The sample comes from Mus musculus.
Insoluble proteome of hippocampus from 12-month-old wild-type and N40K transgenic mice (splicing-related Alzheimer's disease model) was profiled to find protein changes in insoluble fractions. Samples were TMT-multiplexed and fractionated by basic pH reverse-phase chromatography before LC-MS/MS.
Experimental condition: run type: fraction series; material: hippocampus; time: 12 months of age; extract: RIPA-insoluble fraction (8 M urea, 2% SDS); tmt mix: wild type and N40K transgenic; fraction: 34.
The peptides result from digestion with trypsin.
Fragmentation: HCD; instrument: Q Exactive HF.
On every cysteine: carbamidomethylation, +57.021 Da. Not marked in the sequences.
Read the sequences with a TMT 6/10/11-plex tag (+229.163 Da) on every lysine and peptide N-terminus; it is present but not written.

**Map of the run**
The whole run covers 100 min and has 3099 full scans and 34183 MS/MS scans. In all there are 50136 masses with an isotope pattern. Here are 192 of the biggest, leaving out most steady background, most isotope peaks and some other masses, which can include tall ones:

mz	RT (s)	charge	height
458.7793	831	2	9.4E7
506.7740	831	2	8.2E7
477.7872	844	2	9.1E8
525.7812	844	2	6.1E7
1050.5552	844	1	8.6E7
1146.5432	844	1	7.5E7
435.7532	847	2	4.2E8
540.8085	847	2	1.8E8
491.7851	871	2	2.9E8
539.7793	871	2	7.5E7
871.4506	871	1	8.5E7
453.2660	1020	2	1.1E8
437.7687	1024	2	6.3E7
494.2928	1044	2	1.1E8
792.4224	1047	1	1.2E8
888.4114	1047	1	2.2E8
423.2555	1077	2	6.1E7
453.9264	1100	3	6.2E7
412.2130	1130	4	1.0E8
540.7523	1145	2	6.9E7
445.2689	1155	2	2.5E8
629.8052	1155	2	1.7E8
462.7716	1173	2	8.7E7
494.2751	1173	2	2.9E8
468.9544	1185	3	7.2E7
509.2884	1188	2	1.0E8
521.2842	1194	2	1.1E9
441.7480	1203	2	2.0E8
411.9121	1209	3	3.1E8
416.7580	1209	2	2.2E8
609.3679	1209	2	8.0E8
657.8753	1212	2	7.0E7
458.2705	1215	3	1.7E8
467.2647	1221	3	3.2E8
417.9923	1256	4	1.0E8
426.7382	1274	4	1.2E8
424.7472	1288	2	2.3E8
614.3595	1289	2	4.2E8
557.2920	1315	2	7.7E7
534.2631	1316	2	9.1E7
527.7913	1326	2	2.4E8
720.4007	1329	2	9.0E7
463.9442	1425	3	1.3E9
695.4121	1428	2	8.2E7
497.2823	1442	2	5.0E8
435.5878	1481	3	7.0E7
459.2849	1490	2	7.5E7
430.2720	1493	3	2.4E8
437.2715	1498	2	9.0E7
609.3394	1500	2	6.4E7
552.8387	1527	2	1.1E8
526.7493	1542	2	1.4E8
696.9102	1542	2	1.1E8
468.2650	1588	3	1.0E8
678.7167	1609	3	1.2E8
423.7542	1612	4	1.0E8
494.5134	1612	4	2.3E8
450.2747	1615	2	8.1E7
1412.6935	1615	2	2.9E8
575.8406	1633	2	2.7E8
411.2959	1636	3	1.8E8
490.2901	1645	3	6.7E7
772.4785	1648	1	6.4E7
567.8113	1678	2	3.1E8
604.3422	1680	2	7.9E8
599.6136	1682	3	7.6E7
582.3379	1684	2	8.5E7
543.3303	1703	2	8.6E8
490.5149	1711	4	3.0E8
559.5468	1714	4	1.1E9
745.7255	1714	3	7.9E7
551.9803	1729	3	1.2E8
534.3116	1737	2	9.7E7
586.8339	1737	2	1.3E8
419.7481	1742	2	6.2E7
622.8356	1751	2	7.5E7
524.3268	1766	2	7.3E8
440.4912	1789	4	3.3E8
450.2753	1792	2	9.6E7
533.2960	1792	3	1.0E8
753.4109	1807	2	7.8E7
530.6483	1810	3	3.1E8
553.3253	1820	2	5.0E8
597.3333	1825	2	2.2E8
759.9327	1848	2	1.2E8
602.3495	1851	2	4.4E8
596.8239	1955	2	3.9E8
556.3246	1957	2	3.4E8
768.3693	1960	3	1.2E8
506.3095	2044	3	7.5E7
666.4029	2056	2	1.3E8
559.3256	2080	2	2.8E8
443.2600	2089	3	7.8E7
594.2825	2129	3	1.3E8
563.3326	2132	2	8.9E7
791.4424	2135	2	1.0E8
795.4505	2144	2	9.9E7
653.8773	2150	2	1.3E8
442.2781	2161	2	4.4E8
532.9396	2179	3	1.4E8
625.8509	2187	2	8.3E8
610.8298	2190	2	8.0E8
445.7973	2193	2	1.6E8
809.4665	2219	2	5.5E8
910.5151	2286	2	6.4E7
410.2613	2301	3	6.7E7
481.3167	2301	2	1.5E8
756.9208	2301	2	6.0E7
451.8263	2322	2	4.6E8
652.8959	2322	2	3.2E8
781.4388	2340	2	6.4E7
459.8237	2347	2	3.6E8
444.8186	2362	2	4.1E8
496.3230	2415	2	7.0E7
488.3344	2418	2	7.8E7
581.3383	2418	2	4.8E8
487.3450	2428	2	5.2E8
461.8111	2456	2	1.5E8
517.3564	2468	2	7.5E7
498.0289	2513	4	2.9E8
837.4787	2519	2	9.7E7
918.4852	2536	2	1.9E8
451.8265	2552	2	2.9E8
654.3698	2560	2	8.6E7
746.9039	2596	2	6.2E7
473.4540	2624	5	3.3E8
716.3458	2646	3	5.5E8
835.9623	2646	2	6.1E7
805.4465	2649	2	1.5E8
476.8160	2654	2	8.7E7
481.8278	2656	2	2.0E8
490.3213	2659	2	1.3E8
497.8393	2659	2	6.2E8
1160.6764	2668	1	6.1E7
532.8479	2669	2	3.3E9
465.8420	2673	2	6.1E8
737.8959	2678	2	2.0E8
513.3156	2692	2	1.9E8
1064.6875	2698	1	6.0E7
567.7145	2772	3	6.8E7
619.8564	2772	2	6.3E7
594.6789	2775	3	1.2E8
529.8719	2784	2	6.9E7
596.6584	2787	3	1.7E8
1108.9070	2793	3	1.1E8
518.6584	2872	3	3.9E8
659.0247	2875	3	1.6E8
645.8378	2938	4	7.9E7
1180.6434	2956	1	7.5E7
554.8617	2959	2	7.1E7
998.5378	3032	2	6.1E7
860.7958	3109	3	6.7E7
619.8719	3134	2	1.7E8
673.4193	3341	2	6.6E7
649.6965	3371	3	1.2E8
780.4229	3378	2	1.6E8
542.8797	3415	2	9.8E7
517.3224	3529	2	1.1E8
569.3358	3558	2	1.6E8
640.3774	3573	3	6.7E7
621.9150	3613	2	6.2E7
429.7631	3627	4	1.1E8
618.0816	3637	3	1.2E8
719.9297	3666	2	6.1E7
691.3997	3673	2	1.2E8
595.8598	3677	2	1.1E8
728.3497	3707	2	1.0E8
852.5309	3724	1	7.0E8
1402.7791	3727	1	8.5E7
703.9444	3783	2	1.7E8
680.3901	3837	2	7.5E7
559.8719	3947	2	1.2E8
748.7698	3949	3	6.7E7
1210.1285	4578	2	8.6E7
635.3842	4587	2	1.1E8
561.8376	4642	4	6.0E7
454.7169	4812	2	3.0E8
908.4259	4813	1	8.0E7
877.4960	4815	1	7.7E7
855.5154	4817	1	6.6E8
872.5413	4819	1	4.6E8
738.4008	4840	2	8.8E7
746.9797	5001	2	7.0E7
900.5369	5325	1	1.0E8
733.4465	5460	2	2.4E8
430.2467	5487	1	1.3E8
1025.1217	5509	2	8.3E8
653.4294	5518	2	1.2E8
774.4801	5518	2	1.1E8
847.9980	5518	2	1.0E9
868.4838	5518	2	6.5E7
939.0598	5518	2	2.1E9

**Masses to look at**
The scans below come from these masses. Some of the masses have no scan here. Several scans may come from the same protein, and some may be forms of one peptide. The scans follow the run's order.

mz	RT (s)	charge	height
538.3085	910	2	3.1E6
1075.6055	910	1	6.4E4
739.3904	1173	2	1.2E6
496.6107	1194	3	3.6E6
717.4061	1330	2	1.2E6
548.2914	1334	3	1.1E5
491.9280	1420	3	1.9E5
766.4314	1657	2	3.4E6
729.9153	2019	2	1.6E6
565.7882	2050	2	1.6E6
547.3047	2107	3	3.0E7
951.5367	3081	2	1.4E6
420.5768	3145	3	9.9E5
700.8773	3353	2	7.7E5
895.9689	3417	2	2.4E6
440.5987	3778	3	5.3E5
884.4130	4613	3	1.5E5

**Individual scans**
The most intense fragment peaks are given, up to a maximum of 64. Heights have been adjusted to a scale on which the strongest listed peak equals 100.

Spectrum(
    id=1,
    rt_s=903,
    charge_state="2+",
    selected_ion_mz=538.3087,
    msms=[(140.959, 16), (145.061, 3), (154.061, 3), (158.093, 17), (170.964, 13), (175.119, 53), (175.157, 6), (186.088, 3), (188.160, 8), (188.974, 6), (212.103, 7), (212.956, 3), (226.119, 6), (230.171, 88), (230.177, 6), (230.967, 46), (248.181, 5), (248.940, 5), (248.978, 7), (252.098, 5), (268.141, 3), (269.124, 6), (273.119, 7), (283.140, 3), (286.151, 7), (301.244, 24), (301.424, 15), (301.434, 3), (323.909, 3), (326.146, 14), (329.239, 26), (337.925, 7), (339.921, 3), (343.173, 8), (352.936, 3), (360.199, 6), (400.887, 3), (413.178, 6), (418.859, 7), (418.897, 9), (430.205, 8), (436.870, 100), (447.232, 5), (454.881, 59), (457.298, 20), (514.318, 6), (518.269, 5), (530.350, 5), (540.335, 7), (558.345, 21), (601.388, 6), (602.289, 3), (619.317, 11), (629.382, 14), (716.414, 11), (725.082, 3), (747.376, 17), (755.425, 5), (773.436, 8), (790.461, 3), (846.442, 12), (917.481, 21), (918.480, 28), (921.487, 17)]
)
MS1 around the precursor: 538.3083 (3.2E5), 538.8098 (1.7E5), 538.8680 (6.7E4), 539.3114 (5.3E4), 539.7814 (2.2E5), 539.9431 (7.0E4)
Peptide call: VQTASGQR
Chance of being right: 99%
Fragment ions: 175.119 is y1 +R; 360.199 is y3 +GQ; 447.232 is y4 +S; 518.269 is y5 +A; 619.317 is y6 +T; 747.376 is y7 +Q; 329.239 is b1 +V; 457.298 is b2 +Q; 558.345 is b3 +T; 629.382 is b4 +A; 716.414 is b5 +S; 773.436 is b6 +G; 158.093 is y1-17; 286.151 is y2-17; 343.173 is y3-17; 430.205 is y4-17; 602.289 is y6-17; 540.335 is b3-18; 755.425 is b6-18; 301.244 is a1; 530.350 is a3; 601.388 is a4; 273.119 is internal-SGQ; 230.171 is whole tag

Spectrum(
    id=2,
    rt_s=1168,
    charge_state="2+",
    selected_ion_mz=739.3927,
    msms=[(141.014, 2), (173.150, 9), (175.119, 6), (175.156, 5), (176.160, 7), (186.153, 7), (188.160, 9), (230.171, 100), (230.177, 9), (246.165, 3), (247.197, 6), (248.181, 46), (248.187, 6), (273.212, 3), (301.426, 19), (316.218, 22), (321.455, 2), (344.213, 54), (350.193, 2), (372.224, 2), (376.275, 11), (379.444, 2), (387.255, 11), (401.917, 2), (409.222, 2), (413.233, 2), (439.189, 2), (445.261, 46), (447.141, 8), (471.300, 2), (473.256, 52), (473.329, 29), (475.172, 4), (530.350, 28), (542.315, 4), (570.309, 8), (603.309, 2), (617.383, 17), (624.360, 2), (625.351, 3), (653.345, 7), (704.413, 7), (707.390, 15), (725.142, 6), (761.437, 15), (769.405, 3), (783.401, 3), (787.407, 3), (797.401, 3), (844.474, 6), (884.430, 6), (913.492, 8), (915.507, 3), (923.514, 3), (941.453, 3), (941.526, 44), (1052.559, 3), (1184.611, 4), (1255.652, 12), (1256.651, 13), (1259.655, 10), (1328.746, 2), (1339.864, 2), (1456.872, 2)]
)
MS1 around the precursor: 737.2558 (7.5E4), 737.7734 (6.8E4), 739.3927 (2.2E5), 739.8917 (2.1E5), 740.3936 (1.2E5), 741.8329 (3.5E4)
Peptide call: NEPM(+15.99)GSSGPK
Chance of being right: 99%
Fragment ions: 376.275 is y1 +K; 473.329 is y2 +P; 530.350 is y3 +G; 617.383 is y4 +S; 704.413 is y5 +S; 761.437 is y6 +G; 344.213 is b1 +N; 473.256 is b2 +E; 570.309 is b3 +P; 844.474 is y7-64; 941.526 is y8-64; 653.345 is b4-64; 797.401 is b6-64; 884.430 is b7-64; 941.453 is b8-64; 316.218 is a1; 445.261 is a2; 542.315 is a3; 707.390 is parent-64^2+; 230.171 is whole tag

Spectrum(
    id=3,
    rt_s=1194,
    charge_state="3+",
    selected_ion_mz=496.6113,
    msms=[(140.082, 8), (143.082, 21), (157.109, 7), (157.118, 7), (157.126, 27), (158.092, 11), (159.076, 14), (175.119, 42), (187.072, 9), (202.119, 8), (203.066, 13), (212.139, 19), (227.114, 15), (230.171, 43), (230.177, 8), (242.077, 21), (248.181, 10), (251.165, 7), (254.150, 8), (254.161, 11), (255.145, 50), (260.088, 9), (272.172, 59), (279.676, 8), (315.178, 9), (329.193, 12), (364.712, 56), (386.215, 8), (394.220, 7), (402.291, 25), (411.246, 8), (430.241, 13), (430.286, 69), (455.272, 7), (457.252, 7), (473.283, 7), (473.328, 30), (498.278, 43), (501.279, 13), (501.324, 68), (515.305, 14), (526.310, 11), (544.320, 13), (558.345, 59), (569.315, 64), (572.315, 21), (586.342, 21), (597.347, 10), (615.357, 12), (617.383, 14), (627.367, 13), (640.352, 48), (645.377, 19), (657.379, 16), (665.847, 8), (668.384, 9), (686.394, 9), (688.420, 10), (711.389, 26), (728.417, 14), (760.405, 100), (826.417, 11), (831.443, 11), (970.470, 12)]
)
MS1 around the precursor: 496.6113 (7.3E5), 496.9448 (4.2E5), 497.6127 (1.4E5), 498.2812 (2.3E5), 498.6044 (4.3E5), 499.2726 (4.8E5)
Peptide call: ERAAANEQLTR
Chance of being right: 90%
Fragment ions: 175.119 is y1 +R; 515.305 is b2 +ER; 586.342 is b3 +A; 657.379 is b4 +A; 329.193 is b4^2+; 728.417 is b5 +A; 364.712 is b5^2+; 158.092 is y1-17; 498.278 is b2-17; 569.315 is b3-17; 640.352 is b4-17; 711.389 is b5-17; 558.345 is a3

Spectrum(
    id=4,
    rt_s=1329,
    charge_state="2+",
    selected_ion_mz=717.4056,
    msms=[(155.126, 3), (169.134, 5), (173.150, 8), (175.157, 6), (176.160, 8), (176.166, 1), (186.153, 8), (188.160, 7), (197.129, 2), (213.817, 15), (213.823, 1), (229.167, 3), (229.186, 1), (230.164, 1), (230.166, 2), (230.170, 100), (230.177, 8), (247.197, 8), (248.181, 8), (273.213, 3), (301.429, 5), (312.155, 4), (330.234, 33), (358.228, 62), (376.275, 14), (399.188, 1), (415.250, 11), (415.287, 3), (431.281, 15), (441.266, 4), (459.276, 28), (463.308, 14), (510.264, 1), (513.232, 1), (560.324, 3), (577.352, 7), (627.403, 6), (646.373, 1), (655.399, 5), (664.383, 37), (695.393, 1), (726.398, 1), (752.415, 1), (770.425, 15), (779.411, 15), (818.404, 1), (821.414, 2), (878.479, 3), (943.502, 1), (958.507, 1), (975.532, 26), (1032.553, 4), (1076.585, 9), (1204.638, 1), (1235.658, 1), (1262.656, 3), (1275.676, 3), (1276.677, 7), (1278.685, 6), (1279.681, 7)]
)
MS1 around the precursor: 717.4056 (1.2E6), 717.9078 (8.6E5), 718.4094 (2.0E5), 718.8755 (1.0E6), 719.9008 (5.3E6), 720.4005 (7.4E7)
Peptide call: QTPVDSNSK
Chance of being right: 99%
Fragment ions: 376.275 is y1 +K; 463.308 is y2 +S; 577.352 is y3 +N; 664.383 is y4 +S; 779.411 is y5 +D; 878.479 is y6 +V; 975.532 is y7 +P; 1076.585 is y8 +T; 358.228 is b1 +Q; 459.276 is b2 +T; 655.399 is b4 +PV; 770.425 is b5 +D; 560.324 is y3-17; 646.373 is y4-18; 958.507 is y7-17; 441.266 is b2-18; 752.415 is b5-18; 330.234 is a1; 431.281 is a2; 627.403 is a4; 169.134 is internal-PV-28; 197.129 is internal-PV; 312.155 is internal-PVD; 399.188 is internal-PVDS; 513.232 is internal-PVDSN; 230.170 is whole tag

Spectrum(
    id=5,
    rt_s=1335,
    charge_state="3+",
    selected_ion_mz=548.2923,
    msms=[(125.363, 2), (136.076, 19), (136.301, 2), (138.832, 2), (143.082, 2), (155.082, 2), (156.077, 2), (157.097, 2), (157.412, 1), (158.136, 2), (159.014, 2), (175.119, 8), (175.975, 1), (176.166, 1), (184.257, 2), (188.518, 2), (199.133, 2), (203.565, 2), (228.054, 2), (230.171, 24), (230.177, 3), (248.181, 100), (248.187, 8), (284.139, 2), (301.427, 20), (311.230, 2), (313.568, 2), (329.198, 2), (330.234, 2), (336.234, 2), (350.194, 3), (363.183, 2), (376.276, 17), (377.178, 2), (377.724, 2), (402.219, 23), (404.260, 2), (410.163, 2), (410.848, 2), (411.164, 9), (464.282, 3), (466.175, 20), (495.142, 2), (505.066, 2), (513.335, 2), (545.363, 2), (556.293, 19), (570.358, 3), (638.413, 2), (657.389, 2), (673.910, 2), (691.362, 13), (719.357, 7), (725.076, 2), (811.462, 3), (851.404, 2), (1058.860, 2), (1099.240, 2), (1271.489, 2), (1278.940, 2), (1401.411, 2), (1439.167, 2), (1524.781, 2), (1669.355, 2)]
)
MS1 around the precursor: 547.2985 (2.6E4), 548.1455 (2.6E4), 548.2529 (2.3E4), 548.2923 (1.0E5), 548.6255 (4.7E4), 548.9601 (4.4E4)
Peptide call: GDPGYP(+15.99)GPSGHK
Chance of being right: 90%
Fragment ions: 376.276 is y1 +K; 513.335 is y2 +H; 570.358 is y3 +G; 657.389 is y4 +S; 329.198 is y4^2+; 377.724 is y5^2+ +P; 811.462 is y6 +G; 402.219 is b2 +GD; 556.293 is b4 +PG; 719.357 is b5 +Y; 691.362 is a5; 136.076 is imm Y; 230.171 is whole tag

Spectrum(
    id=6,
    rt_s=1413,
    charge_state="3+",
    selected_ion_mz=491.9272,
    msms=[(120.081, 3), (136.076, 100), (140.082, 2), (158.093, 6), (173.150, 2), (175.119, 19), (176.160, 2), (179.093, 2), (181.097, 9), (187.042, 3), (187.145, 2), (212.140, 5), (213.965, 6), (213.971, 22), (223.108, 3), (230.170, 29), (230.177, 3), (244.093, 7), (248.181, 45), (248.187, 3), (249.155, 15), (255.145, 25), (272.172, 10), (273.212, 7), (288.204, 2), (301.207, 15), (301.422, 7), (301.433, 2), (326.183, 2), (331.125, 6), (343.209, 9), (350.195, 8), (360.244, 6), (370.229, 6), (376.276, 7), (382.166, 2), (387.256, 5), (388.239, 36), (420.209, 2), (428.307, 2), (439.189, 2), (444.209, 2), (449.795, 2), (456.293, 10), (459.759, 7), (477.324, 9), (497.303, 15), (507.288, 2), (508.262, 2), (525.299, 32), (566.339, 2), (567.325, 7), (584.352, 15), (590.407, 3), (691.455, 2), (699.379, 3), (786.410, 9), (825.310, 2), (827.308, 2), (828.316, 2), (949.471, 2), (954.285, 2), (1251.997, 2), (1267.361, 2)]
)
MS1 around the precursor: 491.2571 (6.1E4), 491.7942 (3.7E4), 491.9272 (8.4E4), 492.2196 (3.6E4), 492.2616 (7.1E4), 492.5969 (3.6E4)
Peptide call: ASHYSDQLAPR
Chance of being right: 99%
Fragment ions: 175.119 is y1 +R; 272.172 is y2 +P; 343.209 is y3 +A; 456.293 is y4 +L; 584.352 is y5 +Q; 699.379 is y6 +D; 350.195 is y6^2+; 786.410 is y7 +S; 949.471 is y8 +Y; 301.207 is b1 +A; 388.239 is b2 +S; 525.299 is b3 +H; 158.093 is y1-17; 255.145 is y2-17; 326.183 is y3-17; 567.325 is y5-17; 370.229 is b2-18; 507.288 is b3-18; 273.212 is a1; 360.244 is a2; 497.303 is a3; 244.093 is internal-DQ; 331.125 is internal-SDQ; 444.209 is internal-SDQL; 136.076 is imm Y; 230.170 is whole tag

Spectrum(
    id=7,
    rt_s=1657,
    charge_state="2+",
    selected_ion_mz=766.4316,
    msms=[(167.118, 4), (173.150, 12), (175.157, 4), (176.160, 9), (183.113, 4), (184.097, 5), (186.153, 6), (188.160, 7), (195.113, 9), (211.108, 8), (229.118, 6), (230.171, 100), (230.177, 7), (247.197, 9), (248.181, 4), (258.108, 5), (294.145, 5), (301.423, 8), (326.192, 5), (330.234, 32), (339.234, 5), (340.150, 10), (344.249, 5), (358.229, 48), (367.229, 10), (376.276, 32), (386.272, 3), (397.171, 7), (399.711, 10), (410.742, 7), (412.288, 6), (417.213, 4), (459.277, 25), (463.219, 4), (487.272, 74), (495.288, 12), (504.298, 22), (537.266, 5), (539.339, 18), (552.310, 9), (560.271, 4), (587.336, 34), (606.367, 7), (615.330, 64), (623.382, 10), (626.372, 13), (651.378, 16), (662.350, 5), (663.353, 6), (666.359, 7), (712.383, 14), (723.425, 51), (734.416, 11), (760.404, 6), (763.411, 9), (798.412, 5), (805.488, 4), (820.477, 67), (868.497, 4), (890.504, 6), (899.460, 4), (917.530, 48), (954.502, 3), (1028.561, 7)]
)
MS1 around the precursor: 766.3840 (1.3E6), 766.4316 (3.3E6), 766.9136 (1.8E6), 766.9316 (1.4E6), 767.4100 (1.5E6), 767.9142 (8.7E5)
Peptide call: QEQPPPSYK
Chance of being right: 99%
Fragment ions: 376.276 is y1 +K; 539.339 is y2 +Y; 626.372 is y3 +S; 723.425 is y4 +P; 820.477 is y5 +P; 410.742 is y5^2+; 917.530 is y6 +P; 358.229 is b1 +Q; 487.272 is b2 +E; 615.330 is b3 +Q; 712.383 is b4 +P; 1028.561 is y7-17; 330.234 is a1; 587.336 is a3; 167.118 is internal-PP-28; 195.113 is internal-PP; 258.108 is internal-EQ; 230.171 is whole tag

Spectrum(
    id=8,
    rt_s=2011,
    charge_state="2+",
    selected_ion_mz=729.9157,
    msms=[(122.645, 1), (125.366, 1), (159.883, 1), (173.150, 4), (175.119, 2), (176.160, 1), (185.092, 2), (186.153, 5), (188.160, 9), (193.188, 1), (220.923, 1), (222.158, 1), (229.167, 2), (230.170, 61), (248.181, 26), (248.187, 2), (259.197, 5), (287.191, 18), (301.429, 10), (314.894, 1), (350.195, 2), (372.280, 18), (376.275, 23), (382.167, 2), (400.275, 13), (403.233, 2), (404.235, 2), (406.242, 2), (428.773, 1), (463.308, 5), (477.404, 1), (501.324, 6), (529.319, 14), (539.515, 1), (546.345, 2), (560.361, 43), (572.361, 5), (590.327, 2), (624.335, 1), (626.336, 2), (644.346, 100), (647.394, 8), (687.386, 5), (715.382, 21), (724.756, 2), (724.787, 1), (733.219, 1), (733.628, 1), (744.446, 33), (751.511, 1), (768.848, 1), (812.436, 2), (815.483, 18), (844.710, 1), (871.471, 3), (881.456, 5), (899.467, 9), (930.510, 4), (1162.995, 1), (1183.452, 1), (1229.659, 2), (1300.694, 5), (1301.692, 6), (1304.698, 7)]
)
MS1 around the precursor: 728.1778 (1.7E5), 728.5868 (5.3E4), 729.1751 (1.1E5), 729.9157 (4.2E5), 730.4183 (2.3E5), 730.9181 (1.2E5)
Peptide call: GLEDAPSPSK
Chance of being right: 99%
Fragment ions: 376.275 is y1 +K; 463.308 is y2 +S; 560.361 is y3 +P; 647.394 is y4 +S; 744.446 is y5 +P; 815.483 is y6 +A; 930.510 is y7 +D; 287.191 is b1 +G; 400.275 is b2 +L; 529.319 is b3 +E; 644.346 is b4 +D; 715.382 is b5 +A; 812.436 is b6 +P; 899.467 is b7 +S; 626.336 is b4-18; 881.456 is b7-18; 259.197 is a1; 372.280 is a2; 501.324 is a3; 687.386 is a5; 871.471 is a7; 185.092 is internal-PS; 230.170 is whole tag

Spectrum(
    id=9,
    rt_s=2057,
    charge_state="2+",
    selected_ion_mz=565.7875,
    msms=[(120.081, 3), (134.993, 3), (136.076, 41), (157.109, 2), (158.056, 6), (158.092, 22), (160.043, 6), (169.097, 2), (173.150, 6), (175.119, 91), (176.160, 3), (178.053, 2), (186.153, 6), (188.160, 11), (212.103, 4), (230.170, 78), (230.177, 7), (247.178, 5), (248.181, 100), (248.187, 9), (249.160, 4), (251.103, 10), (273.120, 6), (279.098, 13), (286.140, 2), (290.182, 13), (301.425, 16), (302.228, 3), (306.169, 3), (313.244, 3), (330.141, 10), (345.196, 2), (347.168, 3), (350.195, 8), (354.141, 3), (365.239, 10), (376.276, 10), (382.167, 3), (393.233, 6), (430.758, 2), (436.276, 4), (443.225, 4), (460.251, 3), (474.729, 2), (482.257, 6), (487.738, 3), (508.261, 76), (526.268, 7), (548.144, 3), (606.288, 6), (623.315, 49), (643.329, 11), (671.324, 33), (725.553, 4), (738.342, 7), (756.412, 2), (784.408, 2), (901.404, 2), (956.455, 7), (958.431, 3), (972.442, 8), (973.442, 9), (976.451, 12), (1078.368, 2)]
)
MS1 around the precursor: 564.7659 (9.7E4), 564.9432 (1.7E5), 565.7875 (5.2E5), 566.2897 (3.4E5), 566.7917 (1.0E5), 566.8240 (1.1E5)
Peptide call: YDYLGDR
Chance of being right: 99%
Fragment ions: 175.119 is y1 +R; 347.168 is y3 +GD; 460.251 is y4 +L; 623.315 is y5 +Y; 738.342 is y6 +D; 393.233 is b1 +Y; 508.261 is b2 +D; 671.324 is b3 +Y; 784.408 is b4 +L; 956.455 is b6 +GD; 157.109 is y1-18; 158.092 is y1-17; 273.120 is y2-17; 330.141 is y3-17; 443.225 is y4-17; 606.288 is y5-17; 365.239 is a1; 643.329 is a3; 756.412 is a4; 251.103 is internal-DY-28; 279.098 is internal-DY; 286.140 is internal-LGD; 136.076 is imm Y; 230.170 is whole tag

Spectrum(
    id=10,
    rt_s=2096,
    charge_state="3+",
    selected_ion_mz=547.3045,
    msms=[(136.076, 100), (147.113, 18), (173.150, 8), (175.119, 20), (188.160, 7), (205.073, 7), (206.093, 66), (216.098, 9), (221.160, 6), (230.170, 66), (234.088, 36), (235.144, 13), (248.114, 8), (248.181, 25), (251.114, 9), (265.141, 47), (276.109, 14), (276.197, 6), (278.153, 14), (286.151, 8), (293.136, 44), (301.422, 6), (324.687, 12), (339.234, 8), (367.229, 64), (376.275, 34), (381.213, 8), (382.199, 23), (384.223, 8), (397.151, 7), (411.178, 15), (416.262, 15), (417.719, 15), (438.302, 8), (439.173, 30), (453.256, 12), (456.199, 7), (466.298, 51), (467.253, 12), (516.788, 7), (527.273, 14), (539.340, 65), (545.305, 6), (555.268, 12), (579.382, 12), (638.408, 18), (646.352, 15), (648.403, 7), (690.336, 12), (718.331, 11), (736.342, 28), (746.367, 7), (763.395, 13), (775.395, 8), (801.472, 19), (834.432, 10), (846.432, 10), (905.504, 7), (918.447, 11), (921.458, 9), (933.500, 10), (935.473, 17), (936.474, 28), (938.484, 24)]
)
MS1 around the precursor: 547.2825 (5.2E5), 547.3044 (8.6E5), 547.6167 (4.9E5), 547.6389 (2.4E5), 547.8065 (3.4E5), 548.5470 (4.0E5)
Peptide call: HVISQAETELQR
Chance of being right: 99%
Fragment ions: 175.119 is y1 +R; 416.262 is y3 +LQ; 545.305 is y4 +E; 646.352 is y5 +T; 775.395 is y6 +E; 846.432 is y7 +A; 367.229 is b1 +H; 466.298 is b2 +V; 579.382 is b3 +I; 286.151 is y2-17; 648.403 is b4-18; 339.234 is a1; 438.302 is a2; 230.170 is whole tag

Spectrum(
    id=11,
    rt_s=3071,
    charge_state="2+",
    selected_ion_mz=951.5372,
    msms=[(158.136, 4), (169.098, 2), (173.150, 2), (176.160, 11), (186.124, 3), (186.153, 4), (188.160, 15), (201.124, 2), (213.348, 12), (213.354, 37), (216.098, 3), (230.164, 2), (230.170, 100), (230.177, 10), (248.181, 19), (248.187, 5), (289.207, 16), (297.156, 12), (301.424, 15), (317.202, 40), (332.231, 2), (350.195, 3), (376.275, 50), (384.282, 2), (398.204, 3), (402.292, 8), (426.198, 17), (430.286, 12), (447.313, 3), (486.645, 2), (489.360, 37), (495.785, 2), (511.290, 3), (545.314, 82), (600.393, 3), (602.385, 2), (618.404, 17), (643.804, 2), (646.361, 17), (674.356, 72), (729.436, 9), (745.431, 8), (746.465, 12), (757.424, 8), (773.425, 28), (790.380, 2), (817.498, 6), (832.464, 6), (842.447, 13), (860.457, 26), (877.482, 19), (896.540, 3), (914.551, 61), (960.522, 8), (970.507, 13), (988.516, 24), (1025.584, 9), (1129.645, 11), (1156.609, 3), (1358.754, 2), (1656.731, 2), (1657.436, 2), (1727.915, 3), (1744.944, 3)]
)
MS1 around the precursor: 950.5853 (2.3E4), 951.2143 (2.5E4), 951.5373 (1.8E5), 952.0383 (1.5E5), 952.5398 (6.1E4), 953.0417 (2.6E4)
Peptide call: SLDEVSQPAQELK
Chance of being right: 99%
Fragment ions: 376.275 is y1 +K; 489.360 is y2 +L; 618.404 is y3 +E; 746.465 is y4 +Q; 817.498 is y5 +A; 914.551 is y6 +P; 1129.645 is y8 +SQ; 317.202 is b1 +S; 430.286 is b2 +L; 545.314 is b3 +D; 674.356 is b4 +E; 773.425 is b5 +V; 860.457 is b6 +S; 988.516 is b7 +Q; 1156.609 is b9 +PA; 600.393 is y3-18; 729.436 is y4-17; 896.540 is y6-18; 1025.584 is y7-17; 842.447 is b6-18; 970.507 is b7-18; 289.207 is a1; 402.292 is a2; 646.361 is a4; 745.431 is a5; 832.464 is a6; 960.522 is a7; 169.098 is internal-PA; 216.098 is internal-SQ; 297.156 is internal-QPA; 426.198 is internal-PAQE; 230.170 is whole tag

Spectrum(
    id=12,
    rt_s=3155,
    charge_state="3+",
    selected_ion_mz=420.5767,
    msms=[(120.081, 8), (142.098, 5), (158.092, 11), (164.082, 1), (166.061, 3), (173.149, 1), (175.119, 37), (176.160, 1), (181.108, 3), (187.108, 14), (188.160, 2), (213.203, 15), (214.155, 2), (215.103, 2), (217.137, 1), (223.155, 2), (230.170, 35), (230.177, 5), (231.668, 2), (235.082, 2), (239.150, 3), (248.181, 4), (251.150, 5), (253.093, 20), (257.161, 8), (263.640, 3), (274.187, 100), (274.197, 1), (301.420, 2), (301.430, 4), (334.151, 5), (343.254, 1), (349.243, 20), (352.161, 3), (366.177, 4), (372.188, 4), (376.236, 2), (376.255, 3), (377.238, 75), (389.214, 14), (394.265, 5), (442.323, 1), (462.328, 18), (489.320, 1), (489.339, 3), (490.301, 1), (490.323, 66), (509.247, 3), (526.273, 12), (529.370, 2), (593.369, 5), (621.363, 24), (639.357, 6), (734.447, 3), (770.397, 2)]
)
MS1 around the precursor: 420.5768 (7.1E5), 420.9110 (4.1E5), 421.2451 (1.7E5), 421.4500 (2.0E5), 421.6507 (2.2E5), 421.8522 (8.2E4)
Peptide call: FIMLHDVR
Chance of being right: 99%
Fragment ions: 175.119 is y1 +R; 274.187 is y2 +V; 389.214 is y3 +D; 526.273 is y4 +H; 263.640 is y4^2+; 639.357 is y5 +L; 770.397 is y6 +M; 377.238 is b1 +F; 490.323 is b2 +I; 621.363 is b3 +M; 734.447 is b4 +L; 158.092 is y1-17; 257.161 is y2-17; 372.188 is y3-17; 509.247 is y4-17; 349.243 is a1; 462.328 is a2; 593.369 is a3; 187.108 is internal-DV-28; 215.103 is internal-DV; 223.155 is internal-LH-28; 251.150 is internal-LH; 253.093 is internal-HD; 352.161 is internal-HDV; 366.177 is internal-LHD; 120.081 is imm F; 230.170 is whole tag

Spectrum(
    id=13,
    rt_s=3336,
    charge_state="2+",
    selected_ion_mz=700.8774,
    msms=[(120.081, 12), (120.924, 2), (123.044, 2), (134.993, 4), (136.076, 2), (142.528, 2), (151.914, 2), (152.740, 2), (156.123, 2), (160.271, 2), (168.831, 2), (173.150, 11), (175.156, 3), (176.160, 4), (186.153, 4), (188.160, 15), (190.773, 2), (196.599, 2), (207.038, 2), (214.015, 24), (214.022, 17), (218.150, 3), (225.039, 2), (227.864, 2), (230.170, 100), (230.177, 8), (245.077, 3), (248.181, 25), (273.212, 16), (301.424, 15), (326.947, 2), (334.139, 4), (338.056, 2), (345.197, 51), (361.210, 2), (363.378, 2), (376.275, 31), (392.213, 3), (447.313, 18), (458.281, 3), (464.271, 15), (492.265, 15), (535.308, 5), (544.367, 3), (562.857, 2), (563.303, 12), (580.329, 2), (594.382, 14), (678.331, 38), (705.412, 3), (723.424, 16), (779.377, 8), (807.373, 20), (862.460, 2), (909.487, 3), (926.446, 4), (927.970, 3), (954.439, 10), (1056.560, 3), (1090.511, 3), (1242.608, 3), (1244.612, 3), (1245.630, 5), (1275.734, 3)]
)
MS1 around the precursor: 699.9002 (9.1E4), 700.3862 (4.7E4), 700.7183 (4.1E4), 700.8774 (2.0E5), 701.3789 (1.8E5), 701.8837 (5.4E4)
Peptide call: DFADEFAK
Chance of being right: 99%
Fragment ions: 376.275 is y1 +K; 447.313 is y2 +A; 594.382 is y3 +F; 723.424 is y4 +E; 909.487 is y6 +AD; 1056.560 is y7 +F; 345.197 is b1 +D; 492.265 is b2 +F; 563.303 is b3 +A; 678.331 is b4 +D; 807.373 is b5 +E; 954.439 is b6 +F; 705.412 is y4-18; 464.271 is a2; 535.308 is a3; 779.377 is a5; 926.446 is a6; 245.077 is internal-DE; 334.139 is internal-FAD; 120.081 is imm F; 230.170 is whole tag

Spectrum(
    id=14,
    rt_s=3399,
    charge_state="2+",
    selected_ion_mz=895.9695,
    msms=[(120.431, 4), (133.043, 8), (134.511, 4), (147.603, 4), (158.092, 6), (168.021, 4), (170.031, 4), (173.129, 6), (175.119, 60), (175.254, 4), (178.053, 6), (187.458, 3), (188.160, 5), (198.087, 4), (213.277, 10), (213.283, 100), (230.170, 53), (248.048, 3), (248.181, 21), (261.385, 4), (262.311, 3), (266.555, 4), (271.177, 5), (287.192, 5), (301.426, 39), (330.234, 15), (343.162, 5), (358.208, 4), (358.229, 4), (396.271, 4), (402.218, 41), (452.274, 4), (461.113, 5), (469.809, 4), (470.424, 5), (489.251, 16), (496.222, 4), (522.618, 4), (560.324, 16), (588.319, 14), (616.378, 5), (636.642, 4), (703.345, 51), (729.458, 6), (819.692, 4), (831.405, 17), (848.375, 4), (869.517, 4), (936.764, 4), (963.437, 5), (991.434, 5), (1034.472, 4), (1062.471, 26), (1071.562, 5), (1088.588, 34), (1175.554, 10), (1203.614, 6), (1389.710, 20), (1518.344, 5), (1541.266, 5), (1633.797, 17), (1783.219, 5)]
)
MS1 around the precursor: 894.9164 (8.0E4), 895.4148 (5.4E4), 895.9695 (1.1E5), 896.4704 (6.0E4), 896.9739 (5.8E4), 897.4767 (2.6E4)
Peptide call: GDSVDQCALIQSIR
Chance of being right: 99%
Fragment ions: 175.119 is y1 +R; 616.378 is y5; 729.458 is y6 +L; 1088.588 is y9 +QCA; 1203.614 is y10 +D; 1389.710 is y12 +SV; 287.192 is b1 +G; 402.218 is b2 +D; 489.251 is b3 +S; 588.319 is b4 +V; 703.345 is b5 +D; 831.405 is b6 +Q; 991.434 is b7 +C; 1062.471 is b8 +A; 1175.554 is b9 +L; 158.092 is y1-17; 271.177 is y2-17; 358.208 is y3-17; 1071.562 is y9-17; 560.324 is a4; 963.437 is a7; 1034.472 is a8; 343.162 is internal-VDQ; 133.043 is imm C(cam); 230.170 is whole tag

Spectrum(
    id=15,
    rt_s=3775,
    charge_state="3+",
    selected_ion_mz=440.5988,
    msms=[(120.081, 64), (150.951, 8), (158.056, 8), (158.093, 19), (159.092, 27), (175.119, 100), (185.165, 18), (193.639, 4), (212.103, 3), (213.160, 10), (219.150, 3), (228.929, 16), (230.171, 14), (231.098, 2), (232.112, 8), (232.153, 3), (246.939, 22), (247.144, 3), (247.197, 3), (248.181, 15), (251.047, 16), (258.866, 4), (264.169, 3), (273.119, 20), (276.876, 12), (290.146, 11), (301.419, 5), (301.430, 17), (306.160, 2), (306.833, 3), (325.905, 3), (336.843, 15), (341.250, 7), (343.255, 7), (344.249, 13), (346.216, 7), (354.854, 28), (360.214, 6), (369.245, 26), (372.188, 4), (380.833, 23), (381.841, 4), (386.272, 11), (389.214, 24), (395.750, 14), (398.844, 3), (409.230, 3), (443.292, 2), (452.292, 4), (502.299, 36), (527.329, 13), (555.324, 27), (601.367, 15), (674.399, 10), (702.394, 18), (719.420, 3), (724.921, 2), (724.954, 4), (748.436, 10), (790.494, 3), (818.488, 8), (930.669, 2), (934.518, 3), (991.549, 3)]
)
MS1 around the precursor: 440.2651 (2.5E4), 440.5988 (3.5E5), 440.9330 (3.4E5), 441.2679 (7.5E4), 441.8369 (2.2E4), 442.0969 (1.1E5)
Peptide call: RWFVLVDR
Chance of being right: 99%
Fragment ions: 175.119 is y1 +R; 290.146 is y2 +D; 389.214 is y3 +V; 502.299 is y4 +L; 601.367 is y5 +V; 748.436 is y6 +F; 934.518 is y7 +W; 386.272 is b1 +R; 193.639 is b1^2+; 719.420 is b3 +WF; 360.214 is b3^2+; 818.488 is b4 +V; 158.093 is y1-17; 273.119 is y2-17; 372.188 is y3-17; 555.324 is b2-17; 702.394 is b3-17; 790.494 is a4; 185.165 is internal-VL-28; 213.160 is internal-VL; 219.150 is internal-FV-28; 247.144 is internal-FV; 120.081 is imm F; 159.092 is imm W; 230.171 is whole tag

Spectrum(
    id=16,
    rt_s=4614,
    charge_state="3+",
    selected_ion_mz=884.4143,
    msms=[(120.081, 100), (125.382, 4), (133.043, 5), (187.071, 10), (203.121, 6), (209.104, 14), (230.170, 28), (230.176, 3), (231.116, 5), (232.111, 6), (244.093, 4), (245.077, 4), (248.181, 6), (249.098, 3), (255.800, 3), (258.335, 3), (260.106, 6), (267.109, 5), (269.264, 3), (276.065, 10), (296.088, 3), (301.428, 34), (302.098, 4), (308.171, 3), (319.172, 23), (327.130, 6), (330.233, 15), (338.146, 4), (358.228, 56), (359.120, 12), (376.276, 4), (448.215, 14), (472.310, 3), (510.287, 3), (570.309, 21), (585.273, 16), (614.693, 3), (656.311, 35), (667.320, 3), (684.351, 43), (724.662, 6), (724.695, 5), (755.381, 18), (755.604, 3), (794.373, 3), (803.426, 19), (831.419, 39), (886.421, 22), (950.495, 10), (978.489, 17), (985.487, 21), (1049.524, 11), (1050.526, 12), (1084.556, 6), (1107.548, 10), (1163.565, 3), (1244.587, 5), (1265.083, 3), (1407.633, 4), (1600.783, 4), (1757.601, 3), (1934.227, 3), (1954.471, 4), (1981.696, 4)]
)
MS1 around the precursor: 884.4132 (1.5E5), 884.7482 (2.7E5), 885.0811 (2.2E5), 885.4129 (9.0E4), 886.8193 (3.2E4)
Peptide call: QPDNFFAGGEDCVVMVAHESGR
Chance of being right: 99%
Fragment ions: 319.172 is y3 +SGR; 448.215 is y4 +E; 585.273 is y5 +H; 656.311 is y6 +A; 755.381 is y7 +V; 886.421 is y8 +M; 985.487 is y9 +V; 1084.556 is y10 +V; 1244.587 is y11 +C; 358.228 is b1 +Q; 570.309 is b3 +PD; 684.351 is b4 +N; 831.419 is b5 +F; 978.489 is b6 +F; 1049.524 is b7 +A; 1163.565 is b9 +GG; 1407.633 is b11 +ED; 667.320 is b4-17; 330.233 is a1; 803.426 is a5; 950.495 is a6; 187.071 is internal-GE; 203.121 is internal-VM-28; 209.104 is internal-AH; 231.116 is internal-VM; 232.111 is internal-CV-28; 244.093 is internal-GGE; 245.077 is internal-ED; 249.098 is internal-HE-18; 260.106 is internal-CV; 267.109 is internal-HE; 276.065 is internal-DC; 302.098 is internal-GED; 308.171 is internal-VAH; 327.130 is internal-PDN; 338.146 is internal-AHE; 359.120 is internal-GGED; 120.081 is imm F; 133.043 is imm C(cam); 230.170 is whole tag; 1050.526 is b7 13C

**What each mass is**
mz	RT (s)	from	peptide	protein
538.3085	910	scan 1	VQTASGQR	Ncan
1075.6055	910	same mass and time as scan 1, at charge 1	VQTASGQR	Ncan
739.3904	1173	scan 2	NEPM(+15.99)GSSGPK	Tmem132b
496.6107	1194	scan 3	ERAAANEQLTR	Chchd3
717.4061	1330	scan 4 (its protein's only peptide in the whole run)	QTPVDSNSK	Erbin (rests on one peptide)
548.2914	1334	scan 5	GDPGYP(+15.99)GPSGHK	Col6a3
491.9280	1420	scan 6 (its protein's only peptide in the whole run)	ASHYSDQLAPR	Sec16a (rests on one peptide)
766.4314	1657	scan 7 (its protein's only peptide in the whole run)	QEQPPPSYK	Prr7 (rests on one peptide)
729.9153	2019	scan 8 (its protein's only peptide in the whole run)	GLEDAPSPSK	Tspyl4 (rests on one peptide)
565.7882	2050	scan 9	YDYLGDR	Plekha6
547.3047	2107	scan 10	HVISQAETELQR	Cibar1
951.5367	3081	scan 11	SLDEVSQPAQELK	Col6a3
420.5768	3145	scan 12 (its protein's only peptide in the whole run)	FIMLHDVR	Trappc2 (rests on one peptide)
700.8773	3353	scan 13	DFADEFAK	Cibar1
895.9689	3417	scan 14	GDSVDQCALIQSIR	Col6a3
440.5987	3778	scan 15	RWFVLVDR	Plekha6
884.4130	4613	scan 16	QPDNFFAGGEDCVVMVAHESGR	Ncan

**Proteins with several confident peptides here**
- Scans 1 and 16: 2 peptides of Neurocan core protein (Ncan, P55066). These scans cover residues 80-87 and 1125-1146 of its 1268 residues.
- Scans 5, 11 and 14: 3 peptides of Collagen alpha-3(VI) chain (Col6a3, E9PWQ3). These scans cover residues 560-572, 2353-2364 and 2368-2381 of its 3284 residues.
- Scans 9 and 15: 2 peptides of Pleckstrin homology domain-containing family A member 6 (Plekha6, Q7TQG1). These scans cover residues 80-87 and 509-515 of its 1173 residues.
- Scans 10 and 13: 2 peptides of CBY1-interacting BAR domain-containing protein 1 (Cibar1, Q8BP22). These scans cover residues 72-79 and 142-153 of its 286 residues.